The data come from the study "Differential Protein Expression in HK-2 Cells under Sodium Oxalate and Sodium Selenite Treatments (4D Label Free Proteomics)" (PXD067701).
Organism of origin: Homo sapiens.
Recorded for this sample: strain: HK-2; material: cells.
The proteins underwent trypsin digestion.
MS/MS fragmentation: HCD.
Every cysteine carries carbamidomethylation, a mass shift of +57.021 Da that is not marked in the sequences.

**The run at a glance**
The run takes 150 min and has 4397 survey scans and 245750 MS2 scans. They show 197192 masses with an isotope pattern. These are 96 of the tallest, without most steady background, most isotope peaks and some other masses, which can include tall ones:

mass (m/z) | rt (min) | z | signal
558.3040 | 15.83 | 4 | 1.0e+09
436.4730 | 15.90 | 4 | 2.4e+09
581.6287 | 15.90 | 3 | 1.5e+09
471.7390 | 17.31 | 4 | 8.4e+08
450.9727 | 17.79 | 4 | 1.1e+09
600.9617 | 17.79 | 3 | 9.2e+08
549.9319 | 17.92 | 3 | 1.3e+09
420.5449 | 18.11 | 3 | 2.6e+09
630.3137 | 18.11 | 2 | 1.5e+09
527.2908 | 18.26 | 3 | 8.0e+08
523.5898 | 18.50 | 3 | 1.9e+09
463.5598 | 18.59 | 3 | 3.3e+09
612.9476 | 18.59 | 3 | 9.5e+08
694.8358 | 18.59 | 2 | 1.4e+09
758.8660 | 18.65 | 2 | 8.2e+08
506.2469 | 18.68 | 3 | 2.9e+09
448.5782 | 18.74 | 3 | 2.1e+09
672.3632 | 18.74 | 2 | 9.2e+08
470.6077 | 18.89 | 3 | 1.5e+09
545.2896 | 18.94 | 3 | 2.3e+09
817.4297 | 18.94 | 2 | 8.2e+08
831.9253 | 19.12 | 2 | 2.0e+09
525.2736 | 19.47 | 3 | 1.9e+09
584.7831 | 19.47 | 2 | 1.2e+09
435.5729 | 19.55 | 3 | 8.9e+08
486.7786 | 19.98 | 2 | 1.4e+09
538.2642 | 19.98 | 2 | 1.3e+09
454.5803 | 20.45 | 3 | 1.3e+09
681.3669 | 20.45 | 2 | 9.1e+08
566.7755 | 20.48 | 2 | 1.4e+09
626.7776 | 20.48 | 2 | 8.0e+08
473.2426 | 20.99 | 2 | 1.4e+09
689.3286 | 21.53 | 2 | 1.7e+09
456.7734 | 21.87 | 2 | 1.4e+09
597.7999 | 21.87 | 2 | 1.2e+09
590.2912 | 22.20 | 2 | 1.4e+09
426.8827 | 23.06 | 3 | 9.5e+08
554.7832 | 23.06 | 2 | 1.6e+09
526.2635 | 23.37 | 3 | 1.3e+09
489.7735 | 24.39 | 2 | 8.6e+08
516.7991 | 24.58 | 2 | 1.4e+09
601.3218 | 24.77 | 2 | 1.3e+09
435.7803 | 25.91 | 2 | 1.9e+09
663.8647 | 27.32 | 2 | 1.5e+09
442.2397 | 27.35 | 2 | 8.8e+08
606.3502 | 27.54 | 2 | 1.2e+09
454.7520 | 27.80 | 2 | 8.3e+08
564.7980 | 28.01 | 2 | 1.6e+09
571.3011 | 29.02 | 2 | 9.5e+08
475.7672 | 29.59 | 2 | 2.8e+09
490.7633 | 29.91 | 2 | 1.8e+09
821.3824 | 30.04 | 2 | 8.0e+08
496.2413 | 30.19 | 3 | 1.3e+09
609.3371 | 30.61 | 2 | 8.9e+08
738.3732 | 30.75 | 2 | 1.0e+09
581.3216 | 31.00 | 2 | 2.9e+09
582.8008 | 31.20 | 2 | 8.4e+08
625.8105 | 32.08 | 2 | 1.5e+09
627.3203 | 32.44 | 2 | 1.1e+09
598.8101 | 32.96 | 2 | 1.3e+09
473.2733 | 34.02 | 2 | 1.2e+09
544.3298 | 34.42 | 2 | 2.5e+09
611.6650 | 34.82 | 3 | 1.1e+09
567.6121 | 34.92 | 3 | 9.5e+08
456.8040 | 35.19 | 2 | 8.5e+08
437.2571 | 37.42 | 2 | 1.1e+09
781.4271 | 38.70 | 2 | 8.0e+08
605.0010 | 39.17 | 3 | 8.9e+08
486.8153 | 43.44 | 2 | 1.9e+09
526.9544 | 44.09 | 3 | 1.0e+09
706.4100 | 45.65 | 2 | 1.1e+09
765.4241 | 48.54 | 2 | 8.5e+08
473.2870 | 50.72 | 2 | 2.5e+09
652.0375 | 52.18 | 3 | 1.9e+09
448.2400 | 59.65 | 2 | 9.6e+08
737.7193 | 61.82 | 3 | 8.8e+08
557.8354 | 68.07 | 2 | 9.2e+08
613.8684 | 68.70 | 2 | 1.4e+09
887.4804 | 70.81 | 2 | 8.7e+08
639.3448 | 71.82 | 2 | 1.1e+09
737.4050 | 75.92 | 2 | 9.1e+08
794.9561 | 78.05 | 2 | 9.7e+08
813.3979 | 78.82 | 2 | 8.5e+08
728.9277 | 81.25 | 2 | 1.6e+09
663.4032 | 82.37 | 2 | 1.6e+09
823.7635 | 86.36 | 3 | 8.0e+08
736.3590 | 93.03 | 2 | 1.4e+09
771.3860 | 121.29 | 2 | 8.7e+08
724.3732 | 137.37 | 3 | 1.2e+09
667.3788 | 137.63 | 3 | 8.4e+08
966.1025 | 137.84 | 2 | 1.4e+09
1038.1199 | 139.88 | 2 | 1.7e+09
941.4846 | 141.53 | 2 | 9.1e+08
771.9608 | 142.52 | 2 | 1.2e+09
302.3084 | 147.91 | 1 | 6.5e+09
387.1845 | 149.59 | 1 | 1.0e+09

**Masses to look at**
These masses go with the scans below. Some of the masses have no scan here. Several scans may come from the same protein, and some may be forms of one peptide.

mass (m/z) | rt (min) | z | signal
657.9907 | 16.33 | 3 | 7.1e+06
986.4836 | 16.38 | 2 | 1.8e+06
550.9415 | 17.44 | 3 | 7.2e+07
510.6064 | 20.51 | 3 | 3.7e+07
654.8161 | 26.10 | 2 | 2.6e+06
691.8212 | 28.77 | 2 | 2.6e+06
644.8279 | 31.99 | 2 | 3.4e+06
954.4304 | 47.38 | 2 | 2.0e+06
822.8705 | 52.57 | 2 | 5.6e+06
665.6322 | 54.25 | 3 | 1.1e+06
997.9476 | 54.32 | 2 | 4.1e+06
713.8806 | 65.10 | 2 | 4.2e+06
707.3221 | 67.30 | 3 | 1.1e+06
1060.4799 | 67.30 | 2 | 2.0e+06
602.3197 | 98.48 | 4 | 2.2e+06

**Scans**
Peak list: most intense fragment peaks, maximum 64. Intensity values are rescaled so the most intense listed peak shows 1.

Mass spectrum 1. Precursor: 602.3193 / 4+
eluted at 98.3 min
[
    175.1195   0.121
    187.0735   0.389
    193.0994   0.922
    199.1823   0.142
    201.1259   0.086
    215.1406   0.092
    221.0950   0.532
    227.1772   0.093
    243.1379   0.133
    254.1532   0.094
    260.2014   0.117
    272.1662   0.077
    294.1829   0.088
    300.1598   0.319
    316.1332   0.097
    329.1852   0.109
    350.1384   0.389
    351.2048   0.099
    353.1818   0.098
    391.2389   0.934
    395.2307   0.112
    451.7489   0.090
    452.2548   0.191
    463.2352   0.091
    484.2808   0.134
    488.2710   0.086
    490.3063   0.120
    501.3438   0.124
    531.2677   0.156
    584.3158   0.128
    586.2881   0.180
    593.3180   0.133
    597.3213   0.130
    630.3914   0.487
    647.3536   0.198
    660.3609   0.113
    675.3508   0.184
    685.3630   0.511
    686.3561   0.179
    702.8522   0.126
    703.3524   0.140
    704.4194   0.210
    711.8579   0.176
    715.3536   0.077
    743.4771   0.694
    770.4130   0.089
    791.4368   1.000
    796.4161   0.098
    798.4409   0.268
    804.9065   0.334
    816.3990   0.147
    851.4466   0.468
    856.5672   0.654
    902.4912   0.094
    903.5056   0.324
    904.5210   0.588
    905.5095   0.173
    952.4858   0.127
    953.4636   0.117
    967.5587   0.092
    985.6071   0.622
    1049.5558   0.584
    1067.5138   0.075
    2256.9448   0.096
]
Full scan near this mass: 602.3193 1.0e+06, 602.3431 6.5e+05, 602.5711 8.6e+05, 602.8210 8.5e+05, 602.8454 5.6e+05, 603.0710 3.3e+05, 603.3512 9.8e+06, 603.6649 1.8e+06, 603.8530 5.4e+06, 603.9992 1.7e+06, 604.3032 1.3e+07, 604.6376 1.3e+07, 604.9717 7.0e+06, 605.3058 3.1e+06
Proposed sequence: VGGKEDVIWELLNHAQEHFGK [99%]
Protein: Serotransferrin (TF, Q29443, Bos taurus), a common contaminant
Peak annotations:
351.20 → y3
488.27 → y4
586.29 → b6
597.32 → b16+++
647.35 → y11++
685.36 → b7
702.85 → y12-H2O++
703.35 → y12-NH3++
711.86 → y12++
798.44 → b8
804.91 → y13++
816.40 → y7
953.46 → y8
1067.51 → y9

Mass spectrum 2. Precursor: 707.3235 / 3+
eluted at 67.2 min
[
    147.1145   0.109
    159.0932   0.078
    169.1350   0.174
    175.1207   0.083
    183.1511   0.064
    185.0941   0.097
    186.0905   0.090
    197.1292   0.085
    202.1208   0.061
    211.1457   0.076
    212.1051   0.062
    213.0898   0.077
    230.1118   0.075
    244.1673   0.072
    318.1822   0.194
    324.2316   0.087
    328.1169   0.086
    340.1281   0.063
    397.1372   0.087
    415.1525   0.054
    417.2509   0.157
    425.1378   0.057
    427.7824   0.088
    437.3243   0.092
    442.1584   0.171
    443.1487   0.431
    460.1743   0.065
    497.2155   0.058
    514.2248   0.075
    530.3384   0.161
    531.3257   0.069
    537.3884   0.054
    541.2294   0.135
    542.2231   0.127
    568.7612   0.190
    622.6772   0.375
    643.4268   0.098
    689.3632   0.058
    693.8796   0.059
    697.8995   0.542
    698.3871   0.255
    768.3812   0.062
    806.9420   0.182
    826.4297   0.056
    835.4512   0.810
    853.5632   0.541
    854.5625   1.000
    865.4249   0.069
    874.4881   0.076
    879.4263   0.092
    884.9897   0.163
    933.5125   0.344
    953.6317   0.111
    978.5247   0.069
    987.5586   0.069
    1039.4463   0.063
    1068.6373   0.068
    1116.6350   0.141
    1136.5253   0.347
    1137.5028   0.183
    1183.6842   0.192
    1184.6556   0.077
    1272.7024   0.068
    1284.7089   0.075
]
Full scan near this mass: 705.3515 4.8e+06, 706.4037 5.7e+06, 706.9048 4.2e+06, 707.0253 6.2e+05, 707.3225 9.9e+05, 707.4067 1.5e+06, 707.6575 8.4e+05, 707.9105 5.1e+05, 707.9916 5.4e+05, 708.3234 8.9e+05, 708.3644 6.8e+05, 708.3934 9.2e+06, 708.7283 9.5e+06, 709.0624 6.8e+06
Proposed sequence: ANFFSASCVPCADQSSFPK [50%]
Protein: Serotransferrin (TF, Q29443, Bos taurus), a common contaminant, if the peptide is right
Peak annotations:
147.11 → y1
186.09 → b2
244.17 → y2
568.76 → y10++
879.43 → y8
1039.45 → y9
1136.53 → y10

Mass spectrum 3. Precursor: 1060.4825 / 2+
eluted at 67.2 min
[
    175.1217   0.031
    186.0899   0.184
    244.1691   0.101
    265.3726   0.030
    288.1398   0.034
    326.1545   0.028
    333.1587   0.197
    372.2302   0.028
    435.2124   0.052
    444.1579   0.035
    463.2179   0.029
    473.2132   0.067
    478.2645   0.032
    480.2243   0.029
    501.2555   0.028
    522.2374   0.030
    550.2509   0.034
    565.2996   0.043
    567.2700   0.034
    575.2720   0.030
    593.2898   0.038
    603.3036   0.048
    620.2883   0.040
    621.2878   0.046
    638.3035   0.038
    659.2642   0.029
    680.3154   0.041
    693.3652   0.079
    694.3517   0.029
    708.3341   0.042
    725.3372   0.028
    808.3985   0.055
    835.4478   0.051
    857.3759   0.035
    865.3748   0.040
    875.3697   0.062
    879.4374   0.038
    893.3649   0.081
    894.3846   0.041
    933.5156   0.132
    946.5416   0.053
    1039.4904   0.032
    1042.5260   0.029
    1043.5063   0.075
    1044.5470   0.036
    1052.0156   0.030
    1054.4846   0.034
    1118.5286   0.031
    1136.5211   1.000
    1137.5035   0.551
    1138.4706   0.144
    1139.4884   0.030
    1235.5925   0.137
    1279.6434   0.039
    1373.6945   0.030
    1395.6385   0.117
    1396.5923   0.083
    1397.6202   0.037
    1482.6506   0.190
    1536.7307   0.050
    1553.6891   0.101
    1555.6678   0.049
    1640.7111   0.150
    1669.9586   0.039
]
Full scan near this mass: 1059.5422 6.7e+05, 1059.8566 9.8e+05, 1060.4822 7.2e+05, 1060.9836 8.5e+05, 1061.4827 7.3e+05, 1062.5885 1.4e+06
Proposed sequence: ANFFSASCVPCADQSSFPK [99%]
Protein: Serotransferrin (TF, Q29443, Bos taurus), a common contaminant
Peak annotations:
186.09 → b2
244.17 → y2
333.16 → b3
444.16 → int. PCAD
478.26 → y4
480.22 → b4
565.30 → y5
567.27 → b5
620.29 → b6-H2O
638.30 → b6
693.37 → y6
725.34 → b7
808.40 → y7
879.44 → y8
894.38 → y16++
1118.53 → y10-H2O
1136.52 → y10
1235.59 → y11
1395.64 → y12
1482.65 → y13
1553.69 → y14
1555.67 → b14
1640.71 → y15

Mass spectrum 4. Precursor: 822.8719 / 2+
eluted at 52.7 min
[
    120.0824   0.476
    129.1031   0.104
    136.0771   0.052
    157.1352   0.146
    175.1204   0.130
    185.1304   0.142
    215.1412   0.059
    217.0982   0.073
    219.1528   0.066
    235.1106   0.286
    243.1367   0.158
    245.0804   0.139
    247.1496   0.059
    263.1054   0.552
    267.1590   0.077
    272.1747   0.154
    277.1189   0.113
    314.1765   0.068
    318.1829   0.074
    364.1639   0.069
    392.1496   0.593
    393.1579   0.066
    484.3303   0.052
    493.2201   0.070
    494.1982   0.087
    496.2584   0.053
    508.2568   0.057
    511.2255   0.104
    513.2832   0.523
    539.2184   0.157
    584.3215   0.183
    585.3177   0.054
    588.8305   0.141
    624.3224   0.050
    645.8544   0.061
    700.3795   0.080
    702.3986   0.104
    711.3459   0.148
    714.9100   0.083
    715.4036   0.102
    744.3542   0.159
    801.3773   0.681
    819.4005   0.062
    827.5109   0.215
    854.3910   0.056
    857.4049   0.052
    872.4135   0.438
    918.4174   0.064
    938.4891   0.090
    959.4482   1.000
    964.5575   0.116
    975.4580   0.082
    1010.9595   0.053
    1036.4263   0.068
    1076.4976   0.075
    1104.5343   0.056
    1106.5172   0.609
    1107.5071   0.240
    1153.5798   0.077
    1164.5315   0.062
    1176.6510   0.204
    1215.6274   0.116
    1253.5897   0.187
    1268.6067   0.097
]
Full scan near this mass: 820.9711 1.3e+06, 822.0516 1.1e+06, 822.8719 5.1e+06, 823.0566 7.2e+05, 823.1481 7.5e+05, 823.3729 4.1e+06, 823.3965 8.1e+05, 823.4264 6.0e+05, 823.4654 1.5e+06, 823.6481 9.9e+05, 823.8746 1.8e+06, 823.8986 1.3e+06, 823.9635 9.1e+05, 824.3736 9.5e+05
Proposed sequence: FDEFFSAGCAPGSPR [99%]
Protein: Serotransferrin (TF, Q29443, Bos taurus), a common contaminant
Peak annotations:
120.08 → Imm-F
175.12 → y1
235.11 → a2
245.08 → int. DE
263.11 → b2
272.17 → y2
277.12 → int. EF
364.16 → y7-NH3++
392.15 → b3
496.26 → y5-NH3
511.23 → a4
513.28 → y5
539.22 → b4
584.32 → y6
744.35 → y7
801.38 → y8
872.41 → y9
959.45 → y10
1106.52 → y11
1253.59 → y12

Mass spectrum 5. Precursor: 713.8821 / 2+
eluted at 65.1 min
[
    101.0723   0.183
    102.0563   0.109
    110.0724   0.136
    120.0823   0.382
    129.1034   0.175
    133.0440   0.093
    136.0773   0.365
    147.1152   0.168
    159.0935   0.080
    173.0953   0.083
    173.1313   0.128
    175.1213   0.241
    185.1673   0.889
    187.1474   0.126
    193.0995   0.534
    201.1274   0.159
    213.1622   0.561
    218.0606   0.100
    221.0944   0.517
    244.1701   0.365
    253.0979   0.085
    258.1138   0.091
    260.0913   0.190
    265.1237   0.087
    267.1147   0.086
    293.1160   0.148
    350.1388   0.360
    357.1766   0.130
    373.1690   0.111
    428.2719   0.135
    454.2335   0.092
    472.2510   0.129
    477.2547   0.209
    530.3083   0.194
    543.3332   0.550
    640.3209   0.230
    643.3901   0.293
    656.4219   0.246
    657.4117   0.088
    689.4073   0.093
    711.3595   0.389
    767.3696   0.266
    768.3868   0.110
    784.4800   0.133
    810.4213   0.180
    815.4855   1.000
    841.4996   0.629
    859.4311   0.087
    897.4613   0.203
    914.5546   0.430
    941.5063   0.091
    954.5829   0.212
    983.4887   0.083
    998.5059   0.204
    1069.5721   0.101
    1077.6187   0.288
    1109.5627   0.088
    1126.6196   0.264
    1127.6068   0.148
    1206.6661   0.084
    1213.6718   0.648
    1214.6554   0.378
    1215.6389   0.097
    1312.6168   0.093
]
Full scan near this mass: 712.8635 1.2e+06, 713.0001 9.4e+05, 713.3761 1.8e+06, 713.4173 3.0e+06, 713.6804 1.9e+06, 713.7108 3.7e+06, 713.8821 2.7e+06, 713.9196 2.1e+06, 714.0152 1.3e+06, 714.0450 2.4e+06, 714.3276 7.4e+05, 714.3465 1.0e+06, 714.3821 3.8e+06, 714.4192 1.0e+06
Proposed sequence: GYEYVTALQNLR [99%]
Protein: Serotransferrin (TF, Q29443, Bos taurus), a common contaminant
Peak annotations:
101.07 → Imm-Q
102.06 → Imm-E
136.08 → Imm-Y
175.12 → y1
193.10 → a2
221.09 → b2
350.14 → b3
530.31 → y4
643.39 → y5
815.49 → y7
914.55 → y8
1077.62 → y9
1206.67 → y10

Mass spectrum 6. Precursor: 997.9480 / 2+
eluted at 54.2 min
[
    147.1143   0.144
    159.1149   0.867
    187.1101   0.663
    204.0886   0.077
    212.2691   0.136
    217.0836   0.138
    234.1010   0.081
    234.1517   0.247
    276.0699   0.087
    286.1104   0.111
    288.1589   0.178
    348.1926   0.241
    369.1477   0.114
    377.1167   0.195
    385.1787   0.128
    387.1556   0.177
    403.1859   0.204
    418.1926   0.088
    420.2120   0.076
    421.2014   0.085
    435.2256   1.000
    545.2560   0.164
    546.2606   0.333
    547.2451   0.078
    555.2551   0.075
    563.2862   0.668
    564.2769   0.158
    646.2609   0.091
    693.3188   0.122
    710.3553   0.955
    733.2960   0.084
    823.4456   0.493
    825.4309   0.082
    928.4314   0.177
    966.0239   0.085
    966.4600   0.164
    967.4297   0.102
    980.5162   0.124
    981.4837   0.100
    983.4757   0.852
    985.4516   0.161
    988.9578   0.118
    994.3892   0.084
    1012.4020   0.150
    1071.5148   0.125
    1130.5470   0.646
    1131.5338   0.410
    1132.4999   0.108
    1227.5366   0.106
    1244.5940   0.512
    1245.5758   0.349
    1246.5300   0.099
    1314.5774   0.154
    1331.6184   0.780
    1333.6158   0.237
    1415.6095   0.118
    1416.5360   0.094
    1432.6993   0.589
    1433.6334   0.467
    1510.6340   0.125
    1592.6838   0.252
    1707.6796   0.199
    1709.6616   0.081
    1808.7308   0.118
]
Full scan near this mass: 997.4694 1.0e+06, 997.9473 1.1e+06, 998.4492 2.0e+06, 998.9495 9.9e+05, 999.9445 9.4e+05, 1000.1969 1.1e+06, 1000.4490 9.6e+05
Proposed sequence: SVTDCTSNFCLFQSNSK [99%]
Protein: Serotransferrin (TF, Q29443, Bos taurus), a common contaminant
Peak annotations:
147.11 → y1
159.11 → a2
187.11 → b2
217.08 → int. TD
234.15 → y2
276.07 → int. DC
288.16 → b3
348.19 → y3
377.12 → int. TDC
385.18 → b4-H2O
403.19 → b4
418.19 → y4-NH3
435.23 → y4
546.26 → y5-NH3
563.29 → y5
646.26 → b6-H2O
693.32 → y6-NH3
710.36 → y6
733.30 → b7-H2O
823.45 → y7
966.46 → y8-NH3
983.48 → y8
1012.40 → b9
1130.55 → y9
1244.59 → y10
1314.58 → y11-NH3
1331.62 → y11
1592.68 → y13

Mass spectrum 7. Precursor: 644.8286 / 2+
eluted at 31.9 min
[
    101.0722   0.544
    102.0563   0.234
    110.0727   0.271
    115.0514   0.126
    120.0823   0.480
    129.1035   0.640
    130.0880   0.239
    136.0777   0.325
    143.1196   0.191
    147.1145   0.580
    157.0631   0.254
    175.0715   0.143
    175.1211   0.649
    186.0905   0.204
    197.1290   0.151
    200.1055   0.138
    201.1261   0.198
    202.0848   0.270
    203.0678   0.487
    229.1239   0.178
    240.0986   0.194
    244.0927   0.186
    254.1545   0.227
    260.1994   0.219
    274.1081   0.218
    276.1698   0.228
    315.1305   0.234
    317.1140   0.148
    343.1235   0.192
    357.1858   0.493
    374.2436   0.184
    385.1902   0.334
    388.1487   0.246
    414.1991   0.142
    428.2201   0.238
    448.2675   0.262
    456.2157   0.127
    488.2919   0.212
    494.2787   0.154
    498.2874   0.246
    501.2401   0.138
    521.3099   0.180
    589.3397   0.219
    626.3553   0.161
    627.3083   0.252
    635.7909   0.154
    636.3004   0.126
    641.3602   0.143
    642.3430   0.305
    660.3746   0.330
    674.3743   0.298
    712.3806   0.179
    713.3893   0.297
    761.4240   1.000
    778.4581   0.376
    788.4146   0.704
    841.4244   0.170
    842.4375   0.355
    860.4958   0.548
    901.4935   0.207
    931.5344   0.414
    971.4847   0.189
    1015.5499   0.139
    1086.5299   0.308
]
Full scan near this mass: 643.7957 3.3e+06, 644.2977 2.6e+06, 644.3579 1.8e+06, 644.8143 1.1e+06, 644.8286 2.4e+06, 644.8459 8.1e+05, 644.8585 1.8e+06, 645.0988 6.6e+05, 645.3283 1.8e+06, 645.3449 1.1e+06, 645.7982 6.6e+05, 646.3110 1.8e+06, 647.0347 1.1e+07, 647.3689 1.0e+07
Proposed sequence: SDANINWNNLK [99%]
Protein: Serotransferrin (TF, Q29443, Bos taurus), a common contaminant
Peak annotations:
129.10 → y1-H2O
130.09 → y1-NH3
147.11 → y1
175.07 → a2
203.07 → b2
260.20 → y2
274.11 → b3
374.24 → y3
388.15 → b4
488.29 → y4
501.24 → b5
636.30 → precursor-NH3++
674.37 → y5
788.41 → y6
901.49 → y7
1015.55 → y8

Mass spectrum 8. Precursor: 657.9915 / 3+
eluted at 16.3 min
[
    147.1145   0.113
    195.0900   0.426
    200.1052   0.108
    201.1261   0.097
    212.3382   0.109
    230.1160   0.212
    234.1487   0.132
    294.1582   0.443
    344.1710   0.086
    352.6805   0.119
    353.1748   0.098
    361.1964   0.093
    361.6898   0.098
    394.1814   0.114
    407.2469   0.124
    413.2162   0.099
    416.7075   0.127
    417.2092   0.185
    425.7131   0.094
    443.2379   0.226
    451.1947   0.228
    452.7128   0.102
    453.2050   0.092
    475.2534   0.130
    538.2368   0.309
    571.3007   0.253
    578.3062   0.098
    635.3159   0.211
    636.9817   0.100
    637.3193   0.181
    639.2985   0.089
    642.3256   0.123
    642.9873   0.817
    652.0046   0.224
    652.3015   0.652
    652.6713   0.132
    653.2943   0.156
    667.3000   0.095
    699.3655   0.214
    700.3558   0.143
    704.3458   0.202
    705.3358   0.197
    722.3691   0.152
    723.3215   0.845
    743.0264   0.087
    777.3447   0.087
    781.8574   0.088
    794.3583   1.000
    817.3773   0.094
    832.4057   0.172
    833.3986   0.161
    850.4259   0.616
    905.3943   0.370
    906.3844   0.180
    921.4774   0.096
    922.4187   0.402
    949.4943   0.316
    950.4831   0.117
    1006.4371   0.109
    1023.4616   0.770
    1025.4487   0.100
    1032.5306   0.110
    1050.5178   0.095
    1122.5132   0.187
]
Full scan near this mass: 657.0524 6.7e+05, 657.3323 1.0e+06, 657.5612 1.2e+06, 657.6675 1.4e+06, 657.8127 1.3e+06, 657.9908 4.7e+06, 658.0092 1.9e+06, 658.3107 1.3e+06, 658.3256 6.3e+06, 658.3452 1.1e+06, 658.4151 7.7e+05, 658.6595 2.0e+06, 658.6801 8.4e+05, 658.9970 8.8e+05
Proposed sequence: GHVLGNGSQVTQAANSGCSK [99%]
Protein: Leucine zipper protein 1 (LUZP1, Q86V48)
Peak annotations:
147.11 → y1
195.09 → b2
200.11 → int. QA
201.13 → int. VT
230.12 → int. TQ
234.15 → y2
294.16 → b3
352.68 → b8-H2O++
353.17 → b8-NH3++
361.69 → b8++
394.18 → y3
407.25 → b4
416.71 → b9-H2O++
417.21 → b9-NH3++
425.71 → b9++
451.19 → y4
452.71 → y9-H2O++
453.21 → y9-NH3++
475.25 → b10++
538.24 → y5
578.31 → b6
652.30 → precursor-NH3+++
704.35 → b8-H2O
705.34 → b8-NH3
722.37 → b8
723.32 → y7
794.36 → y8
832.41 → b9-H2O
833.40 → b9-NH3
850.43 → b9
905.39 → y9-NH3
922.42 → y9
949.49 → b10
1006.44 → y10-NH3
1023.46 → y10
1032.53 → b11-H2O
1050.52 → b11
1122.51 → y11

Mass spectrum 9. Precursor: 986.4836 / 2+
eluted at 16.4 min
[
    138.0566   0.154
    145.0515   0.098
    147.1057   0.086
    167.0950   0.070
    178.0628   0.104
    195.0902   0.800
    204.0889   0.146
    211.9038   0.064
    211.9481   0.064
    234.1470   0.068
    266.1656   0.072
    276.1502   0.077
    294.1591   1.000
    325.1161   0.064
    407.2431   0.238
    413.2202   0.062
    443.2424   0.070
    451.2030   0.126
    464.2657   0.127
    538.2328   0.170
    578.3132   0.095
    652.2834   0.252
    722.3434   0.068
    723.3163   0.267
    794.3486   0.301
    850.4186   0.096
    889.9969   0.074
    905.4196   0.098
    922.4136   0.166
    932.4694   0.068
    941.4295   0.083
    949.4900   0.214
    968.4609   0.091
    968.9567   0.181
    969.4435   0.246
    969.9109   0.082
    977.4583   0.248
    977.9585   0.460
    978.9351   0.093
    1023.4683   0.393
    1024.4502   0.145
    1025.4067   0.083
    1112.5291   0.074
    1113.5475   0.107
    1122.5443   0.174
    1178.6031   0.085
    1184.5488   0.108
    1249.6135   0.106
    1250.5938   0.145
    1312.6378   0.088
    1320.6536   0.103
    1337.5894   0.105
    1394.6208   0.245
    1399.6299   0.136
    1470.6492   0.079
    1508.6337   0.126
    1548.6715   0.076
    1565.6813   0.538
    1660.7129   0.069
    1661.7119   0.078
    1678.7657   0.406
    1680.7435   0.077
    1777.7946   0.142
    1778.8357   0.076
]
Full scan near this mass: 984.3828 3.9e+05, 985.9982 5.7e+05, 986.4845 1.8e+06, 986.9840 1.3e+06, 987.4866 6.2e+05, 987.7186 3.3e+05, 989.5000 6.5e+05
The same neutral mass as scan 8, at another charge and at about the same time. Shared peaks include scan 8's b10, y2, y4, y5, y7, y8, y9 and y10.
Proposed sequence: GHVLGNGSQVTQAANSGCSK [99%]
Protein: Leucine zipper protein 1 (LUZP1, Q86V48)
Peak annotations:
167.10 → a2
195.09 → b2
234.15 → y2
266.17 → a3
276.15 → b3-H2O
294.16 → b3
407.24 → b4
451.20 → y4
464.27 → b5
538.23 → y5
578.31 → b6
652.28 → y6
723.32 → y7
794.35 → y8
850.42 → b9
922.41 → y9
932.47 → b10-NH3
949.49 → b10
977.46 → precursor-H2O++
977.96 → precursor-NH3++
1023.47 → y10
1122.54 → y11
1178.60 → b12
1249.61 → b13
1250.59 → y12
1320.65 → b14
1337.59 → y13
1394.62 → y14
1548.67 → y16-NH3
1565.68 → y16
1678.77 → y17

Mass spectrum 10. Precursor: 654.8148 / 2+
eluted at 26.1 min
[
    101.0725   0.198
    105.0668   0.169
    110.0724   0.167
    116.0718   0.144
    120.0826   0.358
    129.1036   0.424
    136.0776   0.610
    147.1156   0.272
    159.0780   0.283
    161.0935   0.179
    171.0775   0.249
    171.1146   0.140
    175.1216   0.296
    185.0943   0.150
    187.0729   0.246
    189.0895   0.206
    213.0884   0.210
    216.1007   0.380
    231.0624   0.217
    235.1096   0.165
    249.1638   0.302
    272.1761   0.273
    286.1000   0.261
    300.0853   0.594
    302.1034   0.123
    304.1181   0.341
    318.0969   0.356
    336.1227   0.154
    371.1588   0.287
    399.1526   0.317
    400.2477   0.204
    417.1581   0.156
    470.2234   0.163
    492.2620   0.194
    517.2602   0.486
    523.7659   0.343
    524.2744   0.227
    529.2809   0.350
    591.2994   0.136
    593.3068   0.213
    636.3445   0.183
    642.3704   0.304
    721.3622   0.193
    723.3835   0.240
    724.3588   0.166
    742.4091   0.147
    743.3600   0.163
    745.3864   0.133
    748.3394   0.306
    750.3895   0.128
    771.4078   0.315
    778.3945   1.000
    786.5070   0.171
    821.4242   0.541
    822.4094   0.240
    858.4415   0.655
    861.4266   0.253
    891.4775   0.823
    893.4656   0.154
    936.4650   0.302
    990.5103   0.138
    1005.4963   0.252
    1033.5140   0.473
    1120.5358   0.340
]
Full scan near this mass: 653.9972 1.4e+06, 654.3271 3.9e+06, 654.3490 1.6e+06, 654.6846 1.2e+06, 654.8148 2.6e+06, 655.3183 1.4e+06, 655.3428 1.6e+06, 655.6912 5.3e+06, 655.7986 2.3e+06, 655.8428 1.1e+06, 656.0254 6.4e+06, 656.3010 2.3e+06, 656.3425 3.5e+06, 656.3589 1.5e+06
Proposed sequence: STDFSELEQPR [99%]
Protein: Leucine zipper protein 1 (LUZP1, Q86V48)
Peak annotations:
101.07 → Imm-Q
120.08 → Imm-F
161.09 → a2
171.08 → b2-H2O
175.12 → y1
189.09 → b2
272.18 → y2
304.12 → b3
529.28 → y4
642.37 → y5
771.41 → y6
858.44 → y7
1120.54 → y9

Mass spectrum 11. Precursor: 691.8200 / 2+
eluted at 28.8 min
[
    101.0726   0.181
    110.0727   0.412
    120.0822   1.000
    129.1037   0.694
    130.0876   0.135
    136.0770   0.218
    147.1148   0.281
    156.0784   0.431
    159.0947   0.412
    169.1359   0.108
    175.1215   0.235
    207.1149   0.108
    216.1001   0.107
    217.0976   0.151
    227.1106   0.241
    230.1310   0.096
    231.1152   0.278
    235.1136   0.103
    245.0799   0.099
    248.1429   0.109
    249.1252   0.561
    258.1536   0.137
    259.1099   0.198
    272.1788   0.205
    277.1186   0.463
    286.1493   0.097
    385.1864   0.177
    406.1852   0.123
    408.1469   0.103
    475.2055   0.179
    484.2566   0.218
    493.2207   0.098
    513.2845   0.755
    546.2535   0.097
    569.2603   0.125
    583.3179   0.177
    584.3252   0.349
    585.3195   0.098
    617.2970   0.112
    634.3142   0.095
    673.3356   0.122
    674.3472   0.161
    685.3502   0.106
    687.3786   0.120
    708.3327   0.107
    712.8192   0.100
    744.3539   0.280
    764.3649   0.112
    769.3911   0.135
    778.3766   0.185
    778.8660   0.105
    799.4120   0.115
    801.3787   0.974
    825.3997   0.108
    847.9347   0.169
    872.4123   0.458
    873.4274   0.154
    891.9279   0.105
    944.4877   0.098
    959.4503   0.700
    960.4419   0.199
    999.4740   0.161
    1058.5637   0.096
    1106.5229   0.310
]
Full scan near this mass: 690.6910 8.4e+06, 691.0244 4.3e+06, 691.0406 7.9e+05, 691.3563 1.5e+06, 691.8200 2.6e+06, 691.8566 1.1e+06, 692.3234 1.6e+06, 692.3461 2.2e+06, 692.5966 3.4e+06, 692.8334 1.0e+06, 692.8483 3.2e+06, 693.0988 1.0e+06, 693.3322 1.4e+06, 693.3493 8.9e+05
Against scan 4, this peptide measures about 262.10 Da lighter. Recurring here: scan 4's y2, y5, y6, y7, y8, y9, y10 and y11. Shifted by that mass: scan 4's b4 to 277.12 (b2 here).
Proposed sequence: EFFSAGCAPGSPR [99%]
Protein: Serotransferrin (TF, Q29443, Bos taurus), a common contaminant
Peak annotations:
120.08 → Imm-F
175.12 → y1
216.10 → int. SAG
249.13 → a2
259.11 → b2-H2O
272.18 → y2
277.12 → b2
406.19 → b3-H2O
493.22 → b4-H2O
513.28 → y5
584.33 → y6
744.35 → y7
801.38 → y8
872.41 → y9
959.45 → y10
1106.52 → y11

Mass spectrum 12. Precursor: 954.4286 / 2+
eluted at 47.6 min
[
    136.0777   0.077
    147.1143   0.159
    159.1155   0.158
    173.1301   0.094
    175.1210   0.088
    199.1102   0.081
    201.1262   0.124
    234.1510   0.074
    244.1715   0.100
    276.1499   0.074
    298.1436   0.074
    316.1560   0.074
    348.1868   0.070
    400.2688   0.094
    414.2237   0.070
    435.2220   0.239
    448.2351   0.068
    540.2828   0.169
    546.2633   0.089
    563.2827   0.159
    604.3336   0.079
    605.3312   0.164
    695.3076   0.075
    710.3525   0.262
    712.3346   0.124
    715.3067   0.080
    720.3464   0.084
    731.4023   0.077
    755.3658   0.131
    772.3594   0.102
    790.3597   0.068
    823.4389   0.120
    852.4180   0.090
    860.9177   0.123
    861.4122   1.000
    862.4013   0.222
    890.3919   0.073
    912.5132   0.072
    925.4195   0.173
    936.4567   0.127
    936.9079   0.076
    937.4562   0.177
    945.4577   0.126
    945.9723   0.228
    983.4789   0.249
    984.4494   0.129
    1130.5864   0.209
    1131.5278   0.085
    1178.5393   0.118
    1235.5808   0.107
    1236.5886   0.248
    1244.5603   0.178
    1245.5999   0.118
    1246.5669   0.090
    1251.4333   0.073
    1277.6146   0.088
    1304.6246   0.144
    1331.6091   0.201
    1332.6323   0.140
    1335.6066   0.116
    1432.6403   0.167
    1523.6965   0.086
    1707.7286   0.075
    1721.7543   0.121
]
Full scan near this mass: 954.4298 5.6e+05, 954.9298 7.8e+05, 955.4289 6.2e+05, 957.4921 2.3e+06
Relative to scan 6, this peptide measures about 87.04 Da lighter. The peaks in common include that scan's y2, y3, y4, y5, y6, y7, y8 and y11. Shifted by that mass: scan 6's b3 to 201.13 (b2 here), b4 to 316.16 (b3 here).
Proposed sequence: VTDCTSNFCLFQSNSK [99%]
Protein: Serotransferrin (TF, Q29443, Bos taurus), a common contaminant
Peak annotations:
147.11 → y1
173.13 → a2
201.13 → b2
234.15 → y2
298.14 → b3-H2O
316.16 → b3
348.19 → y3
435.22 → y4
546.26 → y5-NH3
563.28 → y5
710.35 → y6
823.44 → y7
983.48 → y8
1244.56 → y10
1331.61 → y11
1432.64 → y12
1707.73 → y14

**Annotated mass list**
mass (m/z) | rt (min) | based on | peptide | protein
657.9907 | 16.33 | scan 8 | GHVLGNGSQVTQAANSGCSK | LUZP1
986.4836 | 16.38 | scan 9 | GHVLGNGSQVTQAANSGCSK | LUZP1
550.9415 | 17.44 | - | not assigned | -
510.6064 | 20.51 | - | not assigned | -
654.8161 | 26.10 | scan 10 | STDFSELEQPR | LUZP1
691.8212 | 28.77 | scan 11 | EFFSAGCAPGSPR | TF of Bos taurus, a contaminant
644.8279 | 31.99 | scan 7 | SDANINWNNLK | TF of Bos taurus, a contaminant
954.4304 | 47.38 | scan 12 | VTDCTSNFCLFQSNSK | TF of Bos taurus, a contaminant
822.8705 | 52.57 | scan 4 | FDEFFSAGCAPGSPR | TF of Bos taurus, a contaminant
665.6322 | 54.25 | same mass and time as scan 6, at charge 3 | SVTDCTSNFCLFQSNSK | TF of Bos taurus, a contaminant
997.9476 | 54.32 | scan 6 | SVTDCTSNFCLFQSNSK | TF of Bos taurus, a contaminant
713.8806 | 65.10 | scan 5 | GYEYVTALQNLR | TF of Bos taurus, a contaminant
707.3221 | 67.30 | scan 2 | ANFFSASCVPCADQSSFPK (uncertain) | TF of Bos taurus, a contaminant, if the peptide is right
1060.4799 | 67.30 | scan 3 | ANFFSASCVPCADQSSFPK | TF of Bos taurus, a contaminant
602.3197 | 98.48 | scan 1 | VGGKEDVIWELLNHAQEHFGK | TF of Bos taurus, a contaminant

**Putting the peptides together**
- Scans 1, 3, 4, 5, 6, 7, 11 and 12: 8 peptides of Serotransferrin (TF, Q29443, Bos taurus), a common contaminant. These scans cover residues 169-187, 279-299, 339-350, 458-468, 499-513 and 637-653 of its 704 residues. Scan 2 may belong here too.
- Scans 8, 9 and 10: 2 peptides of Leucine zipper protein 1 (LUZP1, Q86V48). These scans cover residues 543-562 and 957-967 of its 1076 residues.